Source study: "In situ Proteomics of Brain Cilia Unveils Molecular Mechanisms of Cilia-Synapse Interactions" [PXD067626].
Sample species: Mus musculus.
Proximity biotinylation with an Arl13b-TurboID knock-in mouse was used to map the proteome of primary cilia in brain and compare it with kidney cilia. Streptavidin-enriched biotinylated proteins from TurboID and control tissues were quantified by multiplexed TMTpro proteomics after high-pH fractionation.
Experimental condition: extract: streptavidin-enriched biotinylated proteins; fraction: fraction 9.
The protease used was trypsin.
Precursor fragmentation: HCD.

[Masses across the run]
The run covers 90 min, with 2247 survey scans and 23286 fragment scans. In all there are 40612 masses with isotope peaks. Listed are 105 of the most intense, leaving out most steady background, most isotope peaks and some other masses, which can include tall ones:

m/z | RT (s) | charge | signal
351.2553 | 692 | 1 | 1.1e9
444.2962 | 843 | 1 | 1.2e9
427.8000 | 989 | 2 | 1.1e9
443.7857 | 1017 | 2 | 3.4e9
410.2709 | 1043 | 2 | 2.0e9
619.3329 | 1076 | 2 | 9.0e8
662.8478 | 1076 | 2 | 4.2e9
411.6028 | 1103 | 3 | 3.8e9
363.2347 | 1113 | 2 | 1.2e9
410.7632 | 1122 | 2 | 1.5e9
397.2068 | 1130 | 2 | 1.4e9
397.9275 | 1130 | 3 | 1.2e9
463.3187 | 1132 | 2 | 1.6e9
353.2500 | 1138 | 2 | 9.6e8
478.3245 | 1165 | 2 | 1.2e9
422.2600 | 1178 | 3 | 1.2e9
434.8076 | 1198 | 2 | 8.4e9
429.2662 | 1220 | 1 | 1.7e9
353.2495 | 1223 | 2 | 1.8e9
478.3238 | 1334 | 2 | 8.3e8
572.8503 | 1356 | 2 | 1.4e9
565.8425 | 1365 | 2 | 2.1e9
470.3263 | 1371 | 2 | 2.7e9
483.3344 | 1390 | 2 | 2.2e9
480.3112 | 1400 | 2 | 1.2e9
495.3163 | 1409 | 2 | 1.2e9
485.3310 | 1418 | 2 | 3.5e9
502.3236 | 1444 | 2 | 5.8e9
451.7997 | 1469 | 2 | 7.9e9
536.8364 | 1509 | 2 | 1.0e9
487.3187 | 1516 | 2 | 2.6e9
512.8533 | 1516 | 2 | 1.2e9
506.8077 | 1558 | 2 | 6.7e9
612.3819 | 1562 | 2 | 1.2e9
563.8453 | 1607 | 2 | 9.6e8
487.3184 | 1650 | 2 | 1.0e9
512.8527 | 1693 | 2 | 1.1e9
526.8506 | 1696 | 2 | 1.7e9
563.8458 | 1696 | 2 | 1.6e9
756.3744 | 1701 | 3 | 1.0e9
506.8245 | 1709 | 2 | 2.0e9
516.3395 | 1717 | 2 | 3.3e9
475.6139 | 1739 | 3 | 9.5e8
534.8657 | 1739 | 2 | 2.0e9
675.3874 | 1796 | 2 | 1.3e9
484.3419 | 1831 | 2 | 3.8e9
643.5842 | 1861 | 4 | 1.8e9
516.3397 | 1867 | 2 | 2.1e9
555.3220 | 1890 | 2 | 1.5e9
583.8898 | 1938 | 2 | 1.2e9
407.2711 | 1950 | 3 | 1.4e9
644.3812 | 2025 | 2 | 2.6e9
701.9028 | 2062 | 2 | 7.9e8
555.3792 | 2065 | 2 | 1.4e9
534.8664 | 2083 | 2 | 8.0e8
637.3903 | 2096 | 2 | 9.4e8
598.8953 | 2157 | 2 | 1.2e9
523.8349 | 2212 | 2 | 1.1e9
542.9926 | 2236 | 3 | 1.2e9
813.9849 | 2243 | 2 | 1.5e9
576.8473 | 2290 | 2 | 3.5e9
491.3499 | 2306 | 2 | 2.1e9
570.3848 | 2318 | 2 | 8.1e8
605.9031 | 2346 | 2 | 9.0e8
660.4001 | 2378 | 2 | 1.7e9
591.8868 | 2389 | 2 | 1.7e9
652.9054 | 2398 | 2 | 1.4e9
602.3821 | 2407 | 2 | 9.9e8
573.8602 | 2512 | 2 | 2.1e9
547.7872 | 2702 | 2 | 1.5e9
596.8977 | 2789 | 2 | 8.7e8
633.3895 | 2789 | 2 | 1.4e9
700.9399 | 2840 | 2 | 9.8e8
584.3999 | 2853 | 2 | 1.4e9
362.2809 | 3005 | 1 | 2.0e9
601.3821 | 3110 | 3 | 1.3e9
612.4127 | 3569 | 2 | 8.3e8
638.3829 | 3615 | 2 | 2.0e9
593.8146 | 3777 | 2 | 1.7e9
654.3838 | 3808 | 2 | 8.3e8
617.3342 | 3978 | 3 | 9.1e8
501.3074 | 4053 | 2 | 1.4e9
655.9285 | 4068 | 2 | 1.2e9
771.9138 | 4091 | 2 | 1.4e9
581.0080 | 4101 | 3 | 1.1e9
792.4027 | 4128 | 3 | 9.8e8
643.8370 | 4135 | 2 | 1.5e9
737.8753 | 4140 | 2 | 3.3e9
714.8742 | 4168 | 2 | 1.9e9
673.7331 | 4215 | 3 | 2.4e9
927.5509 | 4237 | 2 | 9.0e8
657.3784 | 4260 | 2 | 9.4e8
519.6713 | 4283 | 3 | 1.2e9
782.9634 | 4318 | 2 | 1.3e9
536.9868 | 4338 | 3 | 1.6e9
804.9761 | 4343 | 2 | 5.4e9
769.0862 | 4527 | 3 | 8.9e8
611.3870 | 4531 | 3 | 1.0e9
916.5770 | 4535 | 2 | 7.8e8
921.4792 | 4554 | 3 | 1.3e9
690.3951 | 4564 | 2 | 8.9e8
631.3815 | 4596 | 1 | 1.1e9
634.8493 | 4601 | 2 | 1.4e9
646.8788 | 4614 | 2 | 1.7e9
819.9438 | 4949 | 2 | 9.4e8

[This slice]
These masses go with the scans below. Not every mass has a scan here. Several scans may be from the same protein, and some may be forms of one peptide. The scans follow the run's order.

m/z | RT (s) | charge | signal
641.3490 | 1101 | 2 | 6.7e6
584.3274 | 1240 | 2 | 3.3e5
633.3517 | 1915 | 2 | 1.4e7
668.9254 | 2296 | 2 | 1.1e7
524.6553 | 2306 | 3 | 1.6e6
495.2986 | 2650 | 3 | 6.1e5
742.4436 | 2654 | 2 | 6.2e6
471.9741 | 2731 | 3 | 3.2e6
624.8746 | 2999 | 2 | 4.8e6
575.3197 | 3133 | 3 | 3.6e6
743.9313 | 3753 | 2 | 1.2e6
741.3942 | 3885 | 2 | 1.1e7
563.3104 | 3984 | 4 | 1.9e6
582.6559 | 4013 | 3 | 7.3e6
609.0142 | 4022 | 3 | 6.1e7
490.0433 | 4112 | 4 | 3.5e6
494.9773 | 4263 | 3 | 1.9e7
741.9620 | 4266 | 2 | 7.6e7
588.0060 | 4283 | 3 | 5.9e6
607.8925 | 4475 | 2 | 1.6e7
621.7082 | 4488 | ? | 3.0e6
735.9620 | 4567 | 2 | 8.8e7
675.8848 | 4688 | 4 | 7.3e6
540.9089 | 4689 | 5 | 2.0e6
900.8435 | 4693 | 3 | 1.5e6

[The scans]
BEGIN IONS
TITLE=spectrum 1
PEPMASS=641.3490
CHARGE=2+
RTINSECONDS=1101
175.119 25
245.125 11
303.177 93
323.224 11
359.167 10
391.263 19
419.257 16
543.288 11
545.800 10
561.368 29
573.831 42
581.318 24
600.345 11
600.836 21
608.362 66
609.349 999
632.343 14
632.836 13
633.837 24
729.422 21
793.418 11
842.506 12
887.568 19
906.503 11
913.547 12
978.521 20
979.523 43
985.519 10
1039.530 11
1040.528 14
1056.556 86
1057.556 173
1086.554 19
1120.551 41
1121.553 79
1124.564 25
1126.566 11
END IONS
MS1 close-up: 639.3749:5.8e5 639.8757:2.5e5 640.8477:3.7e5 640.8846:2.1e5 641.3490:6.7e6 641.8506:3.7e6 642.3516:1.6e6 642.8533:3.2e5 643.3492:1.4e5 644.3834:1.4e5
Interpreted peaks:
609.349,precursor-CH4SO++
175.119,y_1
729.422,b_4-CH4SO
391.263,a_1
419.257,b_1
632.343,precursor-H2O++
632.836,precursor-NH3++
842.506,b_5-CH4SO
906.503,b_5
793.418,b_4
245.125,y_2-NH3
359.167,y_3-NH3
Likeliest peptide: [TMTpro]-NM[Oxidation]ININSR 0.90

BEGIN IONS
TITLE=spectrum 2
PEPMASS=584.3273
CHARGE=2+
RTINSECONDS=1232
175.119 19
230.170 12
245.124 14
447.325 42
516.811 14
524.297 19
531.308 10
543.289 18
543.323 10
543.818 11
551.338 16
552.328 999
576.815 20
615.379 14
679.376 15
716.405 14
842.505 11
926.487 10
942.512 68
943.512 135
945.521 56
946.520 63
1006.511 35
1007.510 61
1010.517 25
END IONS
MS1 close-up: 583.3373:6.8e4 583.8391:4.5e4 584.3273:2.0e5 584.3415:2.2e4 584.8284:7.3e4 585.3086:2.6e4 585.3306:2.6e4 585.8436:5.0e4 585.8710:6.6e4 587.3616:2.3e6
Interpreted peaks:
552.328,precursor-CH4SO++
175.119,y_1
679.376,b_3
716.405,y_6
245.124,y_2-NH3
615.379,b_3-CH4SO
842.505,b_5-CH4SO
Likeliest peptide: [TMTpro]-M[Oxidation]ININSR 0.70; alternatively anything else 0.30

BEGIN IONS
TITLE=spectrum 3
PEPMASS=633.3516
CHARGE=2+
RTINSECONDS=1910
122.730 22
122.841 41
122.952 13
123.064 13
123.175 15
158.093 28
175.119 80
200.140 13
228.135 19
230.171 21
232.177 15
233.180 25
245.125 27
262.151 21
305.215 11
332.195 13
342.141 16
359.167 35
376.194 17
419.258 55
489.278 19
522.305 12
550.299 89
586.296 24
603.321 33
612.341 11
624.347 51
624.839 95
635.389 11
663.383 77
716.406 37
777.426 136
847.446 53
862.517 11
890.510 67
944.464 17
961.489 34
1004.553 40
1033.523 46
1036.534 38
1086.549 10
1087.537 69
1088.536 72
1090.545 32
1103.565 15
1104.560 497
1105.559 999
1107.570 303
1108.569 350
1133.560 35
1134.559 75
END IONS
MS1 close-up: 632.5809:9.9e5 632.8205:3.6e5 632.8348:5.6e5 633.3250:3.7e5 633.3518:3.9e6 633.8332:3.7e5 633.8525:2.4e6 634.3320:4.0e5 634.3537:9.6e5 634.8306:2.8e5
Compared with scan 1, this peptide measures about 15.99 Da lighter. The peaks in common include that scan's b_1 and y_1. Shifted by that mass: scan 1's b_4 to 777.426, b_5 to 890.510.
Interpreted peaks:
777.426,b_4
624.839,precursor-NH3++
550.299,b_2
175.119,y_1
663.383,b_3
890.510,b_5
419.258,b_1
847.446,y_7
624.347,precursor-H2O++
1004.553,b_6
716.406,y_6
359.167,y_3-NH3
603.321,y_5
158.093,y_1-NH3
245.125,y_2-NH3
586.296,y_5-NH3
262.151,y_2
489.278,y_4
376.194,y_3
522.305,a_2
862.517,a_5
635.389,a_3
305.215,intact tag
Likeliest peptide: [TMTpro]-NMININSR 0.99

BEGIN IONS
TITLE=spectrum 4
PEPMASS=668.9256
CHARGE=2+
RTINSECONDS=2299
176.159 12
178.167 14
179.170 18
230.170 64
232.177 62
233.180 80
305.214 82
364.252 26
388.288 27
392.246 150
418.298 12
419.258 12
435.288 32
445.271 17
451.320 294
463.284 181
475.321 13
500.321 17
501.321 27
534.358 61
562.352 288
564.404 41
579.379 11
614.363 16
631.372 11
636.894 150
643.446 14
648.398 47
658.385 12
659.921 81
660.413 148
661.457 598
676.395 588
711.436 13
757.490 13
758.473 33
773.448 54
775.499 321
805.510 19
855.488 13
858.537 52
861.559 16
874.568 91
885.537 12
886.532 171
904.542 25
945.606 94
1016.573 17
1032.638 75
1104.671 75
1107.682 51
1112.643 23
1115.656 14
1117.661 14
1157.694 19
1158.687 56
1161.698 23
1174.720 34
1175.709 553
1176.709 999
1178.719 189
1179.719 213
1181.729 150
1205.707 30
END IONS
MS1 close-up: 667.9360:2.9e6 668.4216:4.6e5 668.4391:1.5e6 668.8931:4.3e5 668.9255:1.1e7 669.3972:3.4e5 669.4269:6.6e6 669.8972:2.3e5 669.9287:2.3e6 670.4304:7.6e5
Interpreted peaks:
661.457,y_3
676.395,b_4
775.499,y_4
451.320,y_1
562.352,b_3
463.284,b_2
886.532,b_6
392.246,b_1
660.413,precursor-NH3++
945.606,y_6
874.568,y_5
305.214,intact tag
659.921,precursor-H2O++
534.358,a_3
773.448,b_5
858.537,a_6
648.398,a_4
564.404,y_2
758.473,y_4-NH3
435.288,a_2
364.252,a_1
445.271,b_2-H2O
643.446,y_3-H2O
757.490,y_4-H2O
658.385,b_4-H2O
Likeliest peptide: [TMTpro]-SAVNPLK[TMTpro] 0.99

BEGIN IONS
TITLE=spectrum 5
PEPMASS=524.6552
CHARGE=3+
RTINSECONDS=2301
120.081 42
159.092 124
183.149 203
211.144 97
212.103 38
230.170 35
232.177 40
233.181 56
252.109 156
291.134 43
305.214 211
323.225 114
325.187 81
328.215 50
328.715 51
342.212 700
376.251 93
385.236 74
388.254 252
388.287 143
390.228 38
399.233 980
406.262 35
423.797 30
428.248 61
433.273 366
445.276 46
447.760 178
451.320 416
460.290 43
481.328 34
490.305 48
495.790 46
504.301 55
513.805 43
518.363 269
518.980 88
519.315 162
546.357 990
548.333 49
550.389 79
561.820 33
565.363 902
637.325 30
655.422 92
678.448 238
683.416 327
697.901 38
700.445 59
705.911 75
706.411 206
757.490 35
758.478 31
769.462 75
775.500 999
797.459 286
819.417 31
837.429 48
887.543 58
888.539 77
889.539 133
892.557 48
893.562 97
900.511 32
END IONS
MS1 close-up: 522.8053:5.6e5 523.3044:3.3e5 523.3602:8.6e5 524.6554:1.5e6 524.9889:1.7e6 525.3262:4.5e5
Interpreted peaks:
775.500,y_4
546.357,b_3
399.233,b_5++
565.363,y_2
342.212,b_4++
451.320,y_1
433.273,b_2
683.416,b_4
797.459,b_5
518.363,a_3
388.254,y_4++
678.448,y_3
305.214,intact tag
183.149,internal-PL-CO
447.760,b_6++
519.315,precursor-NH3+++ isotope
252.109,internal-HN
889.539,y_5
211.144,internal-PL
376.251,b_1
655.422,a_4
518.980,precursor-NH3+++
325.187,internal-NPL
769.462,a_5
504.301,b_7++
548.333,y_2-NH3
495.790,b_7-NH3++
445.276,y_5++
513.805,y_6++
212.103,internal-NP
390.228,b_5-H2O++
757.490,y_4-H2O
758.478,y_4-NH3
Likeliest peptide: [TMTpro]-AGIHNPLNK[TMTpro] 0.99

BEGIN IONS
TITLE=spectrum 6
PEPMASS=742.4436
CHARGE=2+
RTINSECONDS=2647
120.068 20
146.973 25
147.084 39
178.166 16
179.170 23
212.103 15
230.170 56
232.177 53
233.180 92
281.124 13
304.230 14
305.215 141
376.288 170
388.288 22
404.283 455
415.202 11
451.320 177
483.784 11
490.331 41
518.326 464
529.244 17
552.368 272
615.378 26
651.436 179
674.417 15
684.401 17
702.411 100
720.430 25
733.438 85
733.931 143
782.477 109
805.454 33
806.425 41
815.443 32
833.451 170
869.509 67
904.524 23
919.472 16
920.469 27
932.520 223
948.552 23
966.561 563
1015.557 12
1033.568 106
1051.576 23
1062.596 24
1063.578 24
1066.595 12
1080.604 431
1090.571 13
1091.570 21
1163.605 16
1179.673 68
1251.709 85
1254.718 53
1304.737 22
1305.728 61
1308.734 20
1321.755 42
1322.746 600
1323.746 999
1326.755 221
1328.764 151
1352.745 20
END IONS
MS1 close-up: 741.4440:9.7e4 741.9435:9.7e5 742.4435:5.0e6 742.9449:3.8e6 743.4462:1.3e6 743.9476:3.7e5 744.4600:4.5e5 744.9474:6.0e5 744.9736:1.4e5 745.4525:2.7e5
Interpreted peaks:
966.561,y_6
518.326,b_2
404.283,b_1
1080.604,y_7
552.368,y_2
932.520,b_6
651.436,y_3
451.320,y_1
376.288,a_1
833.451,b_5
733.931,precursor-NH3++
305.215,intact tag
782.477,y_4
1033.568,b_7
702.411,b_4
733.438,precursor-H2O++
869.509,y_5
490.331,a_2
805.454,a_5
815.443,b_5-H2O
615.378,b_3
1063.578,y_7-NH3
1062.596,y_7-H2O
904.524,a_6
948.552,y_6-H2O
684.401,b_4-H2O
674.417,a_4
212.103,internal-NP
1015.557,b_7-H2O
483.784,y_6++
415.202,internal-PSMV
Likeliest peptide: [TMTpro]-VNPSMVTK[TMTpro] 0.99

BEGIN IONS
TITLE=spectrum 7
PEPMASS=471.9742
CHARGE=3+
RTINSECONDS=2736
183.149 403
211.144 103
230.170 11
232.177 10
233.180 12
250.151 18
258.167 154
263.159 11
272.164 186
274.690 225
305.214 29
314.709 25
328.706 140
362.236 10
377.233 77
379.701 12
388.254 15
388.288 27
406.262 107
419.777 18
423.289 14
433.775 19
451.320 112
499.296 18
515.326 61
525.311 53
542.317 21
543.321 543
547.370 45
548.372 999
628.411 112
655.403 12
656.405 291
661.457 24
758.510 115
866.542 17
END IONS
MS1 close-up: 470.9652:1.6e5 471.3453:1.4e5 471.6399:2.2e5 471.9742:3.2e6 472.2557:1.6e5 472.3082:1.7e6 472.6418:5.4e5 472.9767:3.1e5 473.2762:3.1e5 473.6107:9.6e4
Interpreted peaks:
548.372,y_2
543.321,b_2
183.149,internal-IP-CO
656.405,b_3
274.690,y_2++
272.164,b_2++
328.706,b_3++
758.510,y_4
451.320,y_1
628.411,a_3
406.262,b_1
211.144,internal-IP
377.233,b_4++
515.326,a_2
525.311,b_2-H2O
305.214,intact tag
661.457,y_3
433.775,b_5++
866.542,b_5
263.159,b_2-H2O++
Likeliest peptide: [TMTpro]-THIPIPK[TMTpro] 0.99

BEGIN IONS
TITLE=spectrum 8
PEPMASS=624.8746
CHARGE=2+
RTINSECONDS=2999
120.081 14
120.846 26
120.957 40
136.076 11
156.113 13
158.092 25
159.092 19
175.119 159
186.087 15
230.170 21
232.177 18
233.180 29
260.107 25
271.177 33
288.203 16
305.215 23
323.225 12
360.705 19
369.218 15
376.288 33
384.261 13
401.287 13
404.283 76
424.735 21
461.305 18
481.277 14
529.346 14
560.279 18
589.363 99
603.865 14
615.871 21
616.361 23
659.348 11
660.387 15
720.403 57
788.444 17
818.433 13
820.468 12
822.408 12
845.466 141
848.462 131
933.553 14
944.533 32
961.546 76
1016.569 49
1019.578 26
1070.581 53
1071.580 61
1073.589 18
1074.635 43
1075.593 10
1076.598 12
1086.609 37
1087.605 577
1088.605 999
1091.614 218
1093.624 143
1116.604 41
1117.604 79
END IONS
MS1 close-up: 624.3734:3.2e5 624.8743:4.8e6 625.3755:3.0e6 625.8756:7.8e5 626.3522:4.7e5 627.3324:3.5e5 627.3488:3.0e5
Interpreted peaks:
175.119,y_1
845.466,y_7
848.462,b_5
589.363,b_3
961.546,b_6
404.283,b_1
720.403,b_4
1074.635,b_7
271.177,y_2-NH3
376.288,a_1
158.092,y_1-NH3
305.215,intact tag
616.361,precursor-NH3++
615.871,precursor-H2O++
461.305,b_2
788.444,y_6
288.203,y_2
660.387,y_5
933.553,a_6
529.346,y_4
401.287,y_3
384.261,y_3-NH3
820.468,a_5
Likeliest peptide: [TMTpro]-VGQMQILR 0.99

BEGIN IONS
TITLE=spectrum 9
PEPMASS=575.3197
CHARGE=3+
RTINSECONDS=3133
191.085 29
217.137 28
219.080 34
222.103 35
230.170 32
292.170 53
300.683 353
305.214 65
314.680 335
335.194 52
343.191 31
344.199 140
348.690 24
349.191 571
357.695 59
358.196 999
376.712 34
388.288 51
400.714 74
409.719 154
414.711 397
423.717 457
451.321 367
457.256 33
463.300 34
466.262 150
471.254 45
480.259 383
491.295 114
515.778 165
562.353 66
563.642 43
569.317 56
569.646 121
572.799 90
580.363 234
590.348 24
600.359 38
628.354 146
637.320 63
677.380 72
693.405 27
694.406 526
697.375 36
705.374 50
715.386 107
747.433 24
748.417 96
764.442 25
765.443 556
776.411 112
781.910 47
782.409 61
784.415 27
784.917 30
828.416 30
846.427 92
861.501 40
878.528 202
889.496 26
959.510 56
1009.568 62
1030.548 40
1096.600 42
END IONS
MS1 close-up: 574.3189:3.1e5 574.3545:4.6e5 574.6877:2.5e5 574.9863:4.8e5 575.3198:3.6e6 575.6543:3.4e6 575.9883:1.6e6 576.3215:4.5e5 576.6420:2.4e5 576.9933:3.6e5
Interpreted peaks:
358.196,b_3++
349.191,b_3-H2O++
765.443,y_4
694.406,y_3
423.717,b_4++
414.711,b_4-H2O++
480.259,b_5++
451.321,y_1
314.680,b_2++
580.363,y_2
878.528,y_5
515.778,b_6++
628.354,b_2
569.646,precursor-NH3+++
491.295,b_1
715.386,b_3
748.417,y_4-NH3
846.427,b_4
572.799,b_7++
677.380,y_3-NH3
562.353,y_2-H2O
305.214,intact tag
637.320,b_8++
1009.568,y_6
569.317,precursor-H2O+++
959.510,b_5
471.254,b_5-H2O++
1096.600,y_7
1030.548,b_6
861.501,y_5-NH3
600.359,a_2
697.375,b_3-H2O
463.300,a_1
219.080,internal-SM
828.416,b_4-H2O
191.085,internal-SM-CO
747.433,y_4-H2O
Likeliest peptide: [TMTpro]-WHSMLANEK[TMTpro] 0.99

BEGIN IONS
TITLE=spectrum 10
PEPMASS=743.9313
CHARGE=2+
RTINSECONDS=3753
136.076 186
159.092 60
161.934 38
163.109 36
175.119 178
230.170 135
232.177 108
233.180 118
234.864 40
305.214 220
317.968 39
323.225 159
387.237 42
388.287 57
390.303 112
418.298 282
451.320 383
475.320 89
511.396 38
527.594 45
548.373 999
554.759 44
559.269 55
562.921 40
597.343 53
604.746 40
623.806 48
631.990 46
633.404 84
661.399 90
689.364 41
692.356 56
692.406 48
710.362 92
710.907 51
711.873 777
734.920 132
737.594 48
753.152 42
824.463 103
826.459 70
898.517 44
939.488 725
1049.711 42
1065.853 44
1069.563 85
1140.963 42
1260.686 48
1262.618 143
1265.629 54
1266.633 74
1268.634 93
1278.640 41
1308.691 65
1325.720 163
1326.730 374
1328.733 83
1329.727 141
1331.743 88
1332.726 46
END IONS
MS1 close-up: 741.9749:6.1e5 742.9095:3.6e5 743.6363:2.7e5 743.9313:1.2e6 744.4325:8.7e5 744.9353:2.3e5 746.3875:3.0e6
Interpreted peaks:
548.373,y_2
939.488,b_5
451.320,y_1
418.298,b_1
305.214,intact tag
136.076,imm. Y
734.920,precursor-H2O++
390.303,a_1
824.463,b_4
661.399,b_3
475.320,b_2
1069.563,y_6
633.404,a_3
826.459,y_4
159.092,imm. W
Likeliest peptide: [TMTpro]-IGWYDPK[TMTpro] 0.98

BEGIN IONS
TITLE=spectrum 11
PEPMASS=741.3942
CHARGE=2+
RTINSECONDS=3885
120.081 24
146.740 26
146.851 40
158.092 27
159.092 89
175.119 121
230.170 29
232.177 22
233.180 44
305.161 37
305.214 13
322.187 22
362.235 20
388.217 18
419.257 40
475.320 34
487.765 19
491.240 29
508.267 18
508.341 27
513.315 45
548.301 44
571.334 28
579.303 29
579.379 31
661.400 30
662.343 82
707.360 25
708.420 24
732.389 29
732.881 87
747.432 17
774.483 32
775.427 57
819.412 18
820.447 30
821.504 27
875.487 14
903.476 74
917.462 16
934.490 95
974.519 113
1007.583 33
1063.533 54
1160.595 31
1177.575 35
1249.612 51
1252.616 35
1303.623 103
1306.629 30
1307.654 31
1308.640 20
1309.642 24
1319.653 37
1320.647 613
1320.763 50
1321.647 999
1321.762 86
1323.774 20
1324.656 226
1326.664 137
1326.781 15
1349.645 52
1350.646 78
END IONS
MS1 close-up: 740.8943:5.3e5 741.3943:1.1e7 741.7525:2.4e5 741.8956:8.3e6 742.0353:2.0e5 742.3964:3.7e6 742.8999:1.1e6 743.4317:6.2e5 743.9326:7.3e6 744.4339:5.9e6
Interpreted peaks:
175.119,y_1
974.519,b_6
934.490,y_7
159.092,imm. W
732.881,precursor-NH3++
662.343,b_3
903.476,b_5
775.427,b_4
1063.533,y_8
548.301,b_2
419.257,b_1
305.161,y_2-NH3
1160.595,b_7
820.447,y_6
579.303,y_4
491.240,y_3-NH3
732.389,precursor-H2O++
158.092,y_1-NH3
707.360,y_5
120.081,imm. F
322.187,y_2
508.267,y_3
747.432,a_4
917.462,y_7-NH3
875.487,a_5
305.214,intact tag
Likeliest peptide: [TMTpro]-NENLQAWFR 0.99

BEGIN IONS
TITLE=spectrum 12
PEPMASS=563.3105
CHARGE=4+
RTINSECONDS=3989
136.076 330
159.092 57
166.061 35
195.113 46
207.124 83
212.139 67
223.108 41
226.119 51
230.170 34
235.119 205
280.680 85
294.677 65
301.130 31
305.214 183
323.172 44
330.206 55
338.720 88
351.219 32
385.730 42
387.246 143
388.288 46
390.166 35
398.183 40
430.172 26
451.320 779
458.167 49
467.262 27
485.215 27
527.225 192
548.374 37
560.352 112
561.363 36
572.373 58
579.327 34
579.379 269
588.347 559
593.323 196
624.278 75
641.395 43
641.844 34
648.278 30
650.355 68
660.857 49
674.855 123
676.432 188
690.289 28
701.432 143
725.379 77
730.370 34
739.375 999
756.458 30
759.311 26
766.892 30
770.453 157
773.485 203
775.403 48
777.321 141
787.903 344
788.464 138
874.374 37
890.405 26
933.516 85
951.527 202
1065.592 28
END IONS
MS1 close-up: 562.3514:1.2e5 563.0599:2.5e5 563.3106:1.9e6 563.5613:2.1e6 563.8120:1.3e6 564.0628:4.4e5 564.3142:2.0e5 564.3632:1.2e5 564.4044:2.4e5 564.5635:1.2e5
Interpreted peaks: no assignments
Likeliest peptide: unassigned

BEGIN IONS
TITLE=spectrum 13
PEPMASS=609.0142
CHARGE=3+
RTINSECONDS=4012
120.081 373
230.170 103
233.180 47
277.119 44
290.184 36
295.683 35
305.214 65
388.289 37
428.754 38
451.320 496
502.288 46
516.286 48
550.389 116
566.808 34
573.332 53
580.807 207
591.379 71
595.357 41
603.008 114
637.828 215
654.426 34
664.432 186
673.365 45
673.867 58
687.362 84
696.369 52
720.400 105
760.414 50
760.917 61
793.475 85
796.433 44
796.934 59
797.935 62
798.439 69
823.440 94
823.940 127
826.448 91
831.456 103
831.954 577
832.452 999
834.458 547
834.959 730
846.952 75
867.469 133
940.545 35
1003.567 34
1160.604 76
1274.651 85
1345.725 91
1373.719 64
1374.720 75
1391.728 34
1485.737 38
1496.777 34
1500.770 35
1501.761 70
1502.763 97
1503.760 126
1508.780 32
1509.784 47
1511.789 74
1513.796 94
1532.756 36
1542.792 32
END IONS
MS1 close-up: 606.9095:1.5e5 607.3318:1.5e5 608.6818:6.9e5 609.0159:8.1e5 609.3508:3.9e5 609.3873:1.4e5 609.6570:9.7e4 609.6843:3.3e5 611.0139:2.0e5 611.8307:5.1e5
Interpreted peaks:
451.320,y_1
120.081,imm. F
637.828,b_7++
580.807,b_6++
664.432,y_3
867.469,b_4-NH3
550.389,y_2
603.008,precursor-NH3+++
720.400,b_3-NH3
1345.725,y_8-H2O
793.475,y_4
1274.651,b_7
687.362,b_8++
1160.604,b_6
1374.720,b_8 isotope
305.214,intact tag
1373.719,b_8
673.867,y_8-H2O++ isotope
573.332,b_2-NH3
516.286,b_5++
673.365,y_8-H2O++
940.545,y_5
295.683,b_2++
Likeliest peptide: [TMTpro]-REFFFENVK[TMTpro] isolated at M+1 0.99

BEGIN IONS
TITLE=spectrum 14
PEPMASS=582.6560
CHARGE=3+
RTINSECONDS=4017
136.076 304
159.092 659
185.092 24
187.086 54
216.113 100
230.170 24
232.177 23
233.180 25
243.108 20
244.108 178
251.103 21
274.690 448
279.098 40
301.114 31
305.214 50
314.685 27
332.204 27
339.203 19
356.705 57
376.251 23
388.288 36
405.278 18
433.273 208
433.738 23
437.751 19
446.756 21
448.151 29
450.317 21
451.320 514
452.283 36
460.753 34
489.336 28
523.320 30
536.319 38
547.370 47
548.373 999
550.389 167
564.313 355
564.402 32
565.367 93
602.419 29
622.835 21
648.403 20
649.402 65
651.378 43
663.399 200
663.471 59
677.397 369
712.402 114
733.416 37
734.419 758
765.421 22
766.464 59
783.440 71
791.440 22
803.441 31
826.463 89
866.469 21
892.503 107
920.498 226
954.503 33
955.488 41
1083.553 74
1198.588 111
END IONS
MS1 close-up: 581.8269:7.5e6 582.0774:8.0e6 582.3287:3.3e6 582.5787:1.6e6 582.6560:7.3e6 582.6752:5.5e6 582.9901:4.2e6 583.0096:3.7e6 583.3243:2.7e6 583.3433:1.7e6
Relative to scan 10, the neutral mass is about 259.10 Da heavier. Recurring here: that scan's y_1, y_2 and y_4. Shifted by that mass: that scan's b_1 to 677.397 (b_3 here), b_2 to 734.419 (b_4 here), b_3 to 920.498 (b_5 here), b_4 to 1083.553 (b_6 here), b_5 to 1198.588 (b_7 here).
Interpreted peaks:
548.373,y_2
734.419,b_4
159.092,imm. W
451.320,y_1
274.690,y_2++
677.397,b_3
564.313,b_2
136.076,imm. Y
920.498,b_5
433.273,b_1
663.399,y_3
244.108,internal-GW
1198.588,b_7
892.503,a_5
216.113,internal-GW-CO
826.463,y_4
1083.553,b_6
649.402,a_3
305.214,intact tag
279.098,internal-YD
536.319,a_2
332.204,y_3++
251.103,internal-YD-CO
405.278,a_1
Likeliest peptide: [TMTpro]-QMIGWYDPK[TMTpro] 0.99

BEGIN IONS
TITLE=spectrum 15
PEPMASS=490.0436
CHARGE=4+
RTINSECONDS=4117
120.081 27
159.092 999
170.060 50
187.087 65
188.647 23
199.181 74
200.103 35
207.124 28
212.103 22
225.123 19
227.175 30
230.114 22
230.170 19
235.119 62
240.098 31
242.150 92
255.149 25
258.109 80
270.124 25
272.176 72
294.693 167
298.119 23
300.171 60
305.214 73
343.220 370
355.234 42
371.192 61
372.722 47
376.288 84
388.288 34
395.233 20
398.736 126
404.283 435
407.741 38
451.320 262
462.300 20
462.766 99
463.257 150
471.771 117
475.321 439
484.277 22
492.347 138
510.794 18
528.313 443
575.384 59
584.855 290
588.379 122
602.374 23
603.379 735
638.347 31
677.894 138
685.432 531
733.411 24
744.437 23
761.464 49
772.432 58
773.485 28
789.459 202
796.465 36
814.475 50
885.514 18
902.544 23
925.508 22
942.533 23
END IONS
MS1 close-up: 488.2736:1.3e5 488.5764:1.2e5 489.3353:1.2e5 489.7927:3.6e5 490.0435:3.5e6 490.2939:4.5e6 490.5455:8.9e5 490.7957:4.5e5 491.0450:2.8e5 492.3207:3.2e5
Interpreted peaks:
159.092,imm. W
603.379,b_3
685.432,y_3
528.313,y_6++
475.321,b_2
404.283,b_1
343.220,y_3++
584.855,y_7++
451.320,y_1
789.459,b_4
294.693,y_2++
463.257,y_5-NH3++
677.894,y_8++
398.736,y_4-H2O++
588.379,y_2
471.771,y_5++
462.766,y_5-H2O++
242.150,internal-IQ
376.288,a_1
258.109,internal-QE
199.181,internal-LI-CO
305.214,intact tag
272.176,internal-WL-CO
235.119,internal-PH
371.192,internal-IQE
300.171,internal-WL
575.384,a_3
772.432,b_4-NH3
814.475,y_4
761.464,a_4
355.234,internal-LIQ
407.741,y_4++
796.465,y_4-H2O
200.103,internal-AQ
240.098,internal-QE-H2O
227.175,internal-LI
207.124,internal-PH-CO
733.411,y_9-NH3++
902.544,b_5
942.533,y_5
925.508,y_5-NH3
484.277,internal-LIQE
230.114,internal-QE-CO
885.514,b_5-NH3
Likeliest peptide: [TMTpro]-VAQWLIQEPHK[TMTpro] 0.99

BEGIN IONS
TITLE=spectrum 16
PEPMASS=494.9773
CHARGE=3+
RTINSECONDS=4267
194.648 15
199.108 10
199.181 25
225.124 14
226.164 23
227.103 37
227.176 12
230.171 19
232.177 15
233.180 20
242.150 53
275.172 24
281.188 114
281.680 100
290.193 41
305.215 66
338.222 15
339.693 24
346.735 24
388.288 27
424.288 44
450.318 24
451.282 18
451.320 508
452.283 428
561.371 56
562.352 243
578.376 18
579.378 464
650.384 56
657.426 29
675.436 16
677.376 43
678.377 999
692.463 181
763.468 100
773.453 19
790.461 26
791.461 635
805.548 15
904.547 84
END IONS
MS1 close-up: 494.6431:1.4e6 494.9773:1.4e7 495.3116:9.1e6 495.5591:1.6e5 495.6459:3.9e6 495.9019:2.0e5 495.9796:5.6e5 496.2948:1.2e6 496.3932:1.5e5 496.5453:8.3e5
Interpreted peaks:
678.377,b_3
791.461,b_4
451.320,y_1
579.378,y_2
452.283,b_1
562.352,y_2-NH3
692.463,y_3
281.680,y_2-NH3++
763.468,a_4
904.547,b_5
305.215,intact tag
561.371,y_2-H2O
650.384,a_3
242.150,internal-LQ
424.288,a_1
290.193,y_2++
227.103,internal-PE
199.181,internal-IL-CO
346.735,y_3++
226.164,y_1++
773.453,b_4-H2O
675.436,y_3-NH3
338.222,y_3-NH3++
805.548,y_4
227.176,internal-IL
199.108,internal-PE-CO
Likeliest peptide: [TMTpro]-FPEILQK[TMTpro] 0.99

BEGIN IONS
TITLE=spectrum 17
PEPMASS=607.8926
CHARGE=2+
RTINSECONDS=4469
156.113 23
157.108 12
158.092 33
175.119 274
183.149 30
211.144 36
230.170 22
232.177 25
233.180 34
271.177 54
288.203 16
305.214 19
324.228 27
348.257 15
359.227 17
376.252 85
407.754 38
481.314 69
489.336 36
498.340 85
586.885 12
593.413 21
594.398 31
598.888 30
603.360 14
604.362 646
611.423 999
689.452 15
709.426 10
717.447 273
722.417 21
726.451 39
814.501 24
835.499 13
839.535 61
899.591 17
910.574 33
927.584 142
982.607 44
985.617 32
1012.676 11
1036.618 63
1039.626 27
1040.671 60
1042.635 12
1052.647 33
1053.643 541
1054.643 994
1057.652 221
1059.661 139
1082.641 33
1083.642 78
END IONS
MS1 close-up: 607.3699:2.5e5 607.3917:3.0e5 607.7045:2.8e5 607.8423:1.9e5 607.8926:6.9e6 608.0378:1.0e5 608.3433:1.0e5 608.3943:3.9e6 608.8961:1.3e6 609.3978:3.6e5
Interpreted peaks:
611.423,y_5
604.362,b_3
175.119,y_1
717.447,b_4
927.584,b_6
376.252,b_1
498.340,y_4
481.314,y_4-NH3
839.535,y_7
1040.671,b_7
271.177,y_2-NH3
726.451,y_6
211.144,internal-LP
489.336,b_2
158.092,y_1-NH3
594.398,y_5-NH3
598.888,precursor-H2O++
183.149,internal-LP-CO
324.228,internal-LPL
814.501,b_5
305.214,intact tag
899.591,a_6
288.203,y_2
348.257,a_1
689.452,a_4
157.108,y_1-H2O
1012.676,a_7
709.426,y_6-NH3
Likeliest peptide: [TMTpro]-ALDLPLLR 0.99

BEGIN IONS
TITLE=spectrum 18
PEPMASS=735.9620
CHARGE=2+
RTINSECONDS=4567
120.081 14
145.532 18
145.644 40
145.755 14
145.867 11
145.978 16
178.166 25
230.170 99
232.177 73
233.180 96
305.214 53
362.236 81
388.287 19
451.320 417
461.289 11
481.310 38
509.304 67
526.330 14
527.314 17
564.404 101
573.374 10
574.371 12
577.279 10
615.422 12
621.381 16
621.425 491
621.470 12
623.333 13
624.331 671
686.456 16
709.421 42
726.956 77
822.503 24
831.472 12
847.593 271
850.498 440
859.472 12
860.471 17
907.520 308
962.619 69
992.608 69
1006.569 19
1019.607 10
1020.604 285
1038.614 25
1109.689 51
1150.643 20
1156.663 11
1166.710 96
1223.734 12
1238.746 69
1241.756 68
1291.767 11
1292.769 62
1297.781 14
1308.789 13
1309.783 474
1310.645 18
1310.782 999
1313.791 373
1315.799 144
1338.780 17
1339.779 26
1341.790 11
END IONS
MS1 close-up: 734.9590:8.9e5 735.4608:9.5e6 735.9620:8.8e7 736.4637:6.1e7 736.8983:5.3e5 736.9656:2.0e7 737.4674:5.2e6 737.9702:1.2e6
Interpreted peaks:
624.331,b_3
621.425,y_3
850.498,b_5
451.320,y_1
907.520,b_6
1020.604,b_7
847.593,y_5
564.404,y_2
362.236,b_1
726.956,precursor-H2O++
962.619,y_6
992.608,a_7
509.304,b_2
305.214,intact tag
1109.689,y_7
481.310,a_2
822.503,a_5
120.081,imm. F
Likeliest peptide: [TMTpro]-GFDILGIK[TMTpro] 0.99

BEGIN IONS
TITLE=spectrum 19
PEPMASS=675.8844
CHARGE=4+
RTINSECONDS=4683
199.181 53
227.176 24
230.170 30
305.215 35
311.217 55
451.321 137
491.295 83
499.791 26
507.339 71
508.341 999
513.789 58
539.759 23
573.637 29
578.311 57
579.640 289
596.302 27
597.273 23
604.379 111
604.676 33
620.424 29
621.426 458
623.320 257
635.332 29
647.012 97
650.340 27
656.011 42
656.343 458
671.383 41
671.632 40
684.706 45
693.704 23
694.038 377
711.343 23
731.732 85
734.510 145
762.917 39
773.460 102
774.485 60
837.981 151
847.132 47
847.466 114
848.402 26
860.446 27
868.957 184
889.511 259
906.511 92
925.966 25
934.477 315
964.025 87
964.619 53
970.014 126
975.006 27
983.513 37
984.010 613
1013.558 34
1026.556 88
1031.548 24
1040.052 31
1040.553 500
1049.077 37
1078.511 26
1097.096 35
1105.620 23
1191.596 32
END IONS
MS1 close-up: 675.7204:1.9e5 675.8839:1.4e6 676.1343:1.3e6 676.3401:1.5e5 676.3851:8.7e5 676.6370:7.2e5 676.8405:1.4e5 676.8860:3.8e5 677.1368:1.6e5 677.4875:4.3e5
Interpreted peaks:
508.341,y_2
984.010,b_14++
1040.553,b_15++
656.343,b_14+++
621.426,y_3
694.038,b_15+++
934.477,b_13++
579.640,b_12+++
889.511,b_5
623.320,b_13+++
868.957,b_12++
837.981,y_12++
734.510,y_4
451.321,y_1
604.379,b_2
773.460,y_11++
906.511,y_13++
964.025,y_14++
731.732,b_16+++
491.295,b_1
774.485,b_4
513.789,b_6++
578.311,b_7++
311.217,y_3++
199.181,internal-LL-CO
964.619,y_6
671.383,precursor-H2O++++
671.632,precursor-NH3++++
762.917,b_10++
1049.077,y_16++
305.215,intact tag
1097.096,b_16++
1013.558,y_15++
604.676,y_13+++
635.332,b_8++
860.446,b_12-NH3++
975.006,b_14-H2O++
925.966,b_13-NH3++
1031.548,b_15-H2O++
227.176,internal-LL
1105.620,y_17++
Likeliest peptide: [TMTpro]-WLAVDHENVRPDMVLLGK[TMTpro] 0.99

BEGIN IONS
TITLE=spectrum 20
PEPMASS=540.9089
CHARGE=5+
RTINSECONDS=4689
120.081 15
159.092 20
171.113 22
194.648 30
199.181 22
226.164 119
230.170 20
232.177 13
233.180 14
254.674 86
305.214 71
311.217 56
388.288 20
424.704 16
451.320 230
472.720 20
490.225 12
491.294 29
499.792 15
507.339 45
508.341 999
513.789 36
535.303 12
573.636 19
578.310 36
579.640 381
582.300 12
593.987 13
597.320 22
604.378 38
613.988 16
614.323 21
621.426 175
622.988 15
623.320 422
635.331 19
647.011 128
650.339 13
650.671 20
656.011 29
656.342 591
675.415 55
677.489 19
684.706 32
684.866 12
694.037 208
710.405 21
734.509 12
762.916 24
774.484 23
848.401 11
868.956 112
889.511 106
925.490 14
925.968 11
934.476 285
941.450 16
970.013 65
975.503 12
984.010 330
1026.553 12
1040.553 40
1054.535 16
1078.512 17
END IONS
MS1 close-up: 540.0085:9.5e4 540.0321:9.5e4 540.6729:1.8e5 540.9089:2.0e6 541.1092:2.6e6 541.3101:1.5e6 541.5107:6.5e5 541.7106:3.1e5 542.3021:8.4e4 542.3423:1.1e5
The same neutral mass as scan 19, in a different charge state and at about the same time. Shared peaks include that scan's b_14+++, b_15++, b_15+++, y_1, y_2, y_3, y_3++ and y_4.
Interpreted peaks:
508.341,y_2
656.342,b_14+++
623.320,b_13+++
579.640,b_12+++
984.010,b_14++
934.476,b_13++
451.320,y_1
694.037,b_15+++
621.426,y_3
226.164,y_1++
868.956,b_12++
889.511,b_5
254.674,y_2++
305.214,intact tag
311.217,y_3++
675.415,b_3
1040.553,b_15++
604.378,b_2
513.789,b_6++
578.310,b_7++
491.294,b_1
762.916,b_10++
774.484,b_4
171.113,internal-AV
159.092,imm. W
635.331,b_8++
684.866,b_9++
734.509,y_4
975.503,b_14-NH3++
925.968,b_13-NH3++
Likeliest peptide: [TMTpro]-WLAVDHENVRPDMVLLGK[TMTpro] 0.99

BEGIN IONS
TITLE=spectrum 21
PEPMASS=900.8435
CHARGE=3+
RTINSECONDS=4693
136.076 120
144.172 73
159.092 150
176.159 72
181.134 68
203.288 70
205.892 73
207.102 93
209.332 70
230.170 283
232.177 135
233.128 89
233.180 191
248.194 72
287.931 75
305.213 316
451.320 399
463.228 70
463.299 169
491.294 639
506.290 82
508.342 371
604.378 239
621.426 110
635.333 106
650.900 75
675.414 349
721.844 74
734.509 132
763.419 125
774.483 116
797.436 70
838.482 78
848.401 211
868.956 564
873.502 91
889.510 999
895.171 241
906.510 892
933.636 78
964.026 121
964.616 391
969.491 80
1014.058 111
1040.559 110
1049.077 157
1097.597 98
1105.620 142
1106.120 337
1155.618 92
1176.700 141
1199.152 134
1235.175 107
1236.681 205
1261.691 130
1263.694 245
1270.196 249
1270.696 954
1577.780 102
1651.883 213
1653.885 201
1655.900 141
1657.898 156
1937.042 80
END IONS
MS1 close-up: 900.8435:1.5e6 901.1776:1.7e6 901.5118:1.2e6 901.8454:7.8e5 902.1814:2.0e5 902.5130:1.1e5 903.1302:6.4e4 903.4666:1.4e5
The same neutral mass as scan 19, at another charge and at about the same time. Shared peaks include that scan's y_2, y_3, y_4, y_6, y_13++, y_14++, y_16++ and y_17++.
Interpreted peaks:
889.510,b_5
906.510,y_13++
491.294,b_1
868.956,b_12++
451.320,y_1
964.616,y_6
508.342,y_2
675.414,b_3
1106.120,y_17++ isotope
305.213,intact tag
895.171,precursor-NH3+++
604.378,b_2
463.299,a_1
1049.077,y_16++
159.092,imm. W
1105.620,y_17++
1176.700,y_8
734.509,y_4
964.026,y_14++
774.483,b_4
1040.559,b_15++
621.426,y_3
635.333,b_8++
1155.618,b_7
Likeliest peptide: [TMTpro]-WLAVDHENVRPDMVLLGK[TMTpro] 0.99

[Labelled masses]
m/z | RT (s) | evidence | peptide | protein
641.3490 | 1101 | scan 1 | [TMTpro]-NM[Oxidation]ININSR | Rars1
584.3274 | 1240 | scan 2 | [TMTpro]-M[Oxidation]ININSR (uncertain) | Rars1, if the peptide is right
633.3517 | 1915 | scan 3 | [TMTpro]-NMININSR | Rars1
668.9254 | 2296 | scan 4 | [TMTpro]-SAVNPLK[TMTpro] | Washc5
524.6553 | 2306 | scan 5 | [TMTpro]-AGIHNPLNK[TMTpro] | Washc5
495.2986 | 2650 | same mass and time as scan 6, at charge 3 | [TMTpro]-VNPSMVTK[TMTpro] | Washc5
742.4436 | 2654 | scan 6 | [TMTpro]-VNPSMVTK[TMTpro] | Washc5
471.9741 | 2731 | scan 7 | [TMTpro]-THIPIPK[TMTpro] | Washc5
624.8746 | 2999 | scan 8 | [TMTpro]-VGQMQILR | Washc5
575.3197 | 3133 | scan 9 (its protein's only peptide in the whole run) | [TMTpro]-WHSMLANEK[TMTpro] | Spryd4 (rests on one peptide)
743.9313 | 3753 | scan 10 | [TMTpro]-IGWYDPK[TMTpro] | Rars1
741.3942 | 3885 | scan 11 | [TMTpro]-NENLQAWFR | Washc5
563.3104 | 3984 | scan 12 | no label | -
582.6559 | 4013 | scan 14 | [TMTpro]-QMIGWYDPK[TMTpro] | Rars1
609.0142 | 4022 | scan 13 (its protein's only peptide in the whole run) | [TMTpro]-REFFFENVK[TMTpro] isolated at M+1 | Ocrl (rests on one peptide)
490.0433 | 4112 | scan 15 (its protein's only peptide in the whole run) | [TMTpro]-VAQWLIQEPHK[TMTpro] | Adk (rests on one peptide)
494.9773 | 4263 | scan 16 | [TMTpro]-FPEILQK[TMTpro] | Rars1
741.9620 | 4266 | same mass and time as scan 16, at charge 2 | [TMTpro]-FPEILQK[TMTpro] | Rars1
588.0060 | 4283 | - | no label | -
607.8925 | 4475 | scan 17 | [TMTpro]-ALDLPLLR | Washc5
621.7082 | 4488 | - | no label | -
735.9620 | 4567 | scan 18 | [TMTpro]-GFDILGIK[TMTpro] | Rars1
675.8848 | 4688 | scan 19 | [TMTpro]-WLAVDHENVRPDMVLLGK[TMTpro] | Oat
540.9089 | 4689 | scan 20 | [TMTpro]-WLAVDHENVRPDMVLLGK[TMTpro] | Oat
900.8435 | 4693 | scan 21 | [TMTpro]-WLAVDHENVRPDMVLLGK[TMTpro] | Oat

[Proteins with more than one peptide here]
- Scans 1, 3, 10, 14, 16 and 18: 5 peptides of Arginine--tRNA ligase, cytoplasmic (Rars1, Q9D0I9). These scans cover residues 72-79, 424-432, 581-587 and 648-655 of its 660 residues. Scan 2 may belong here too.
- Scans 4, 5, 6, 7, 8, 11 and 17: 7 peptides of WASH complex subunit 5 (Washc5, Q8C2E7). These scans cover residues 469-477, 574-581, 592-599, 804-810, 914-920, 951-958 and 1020-1028 of its 1159 residues.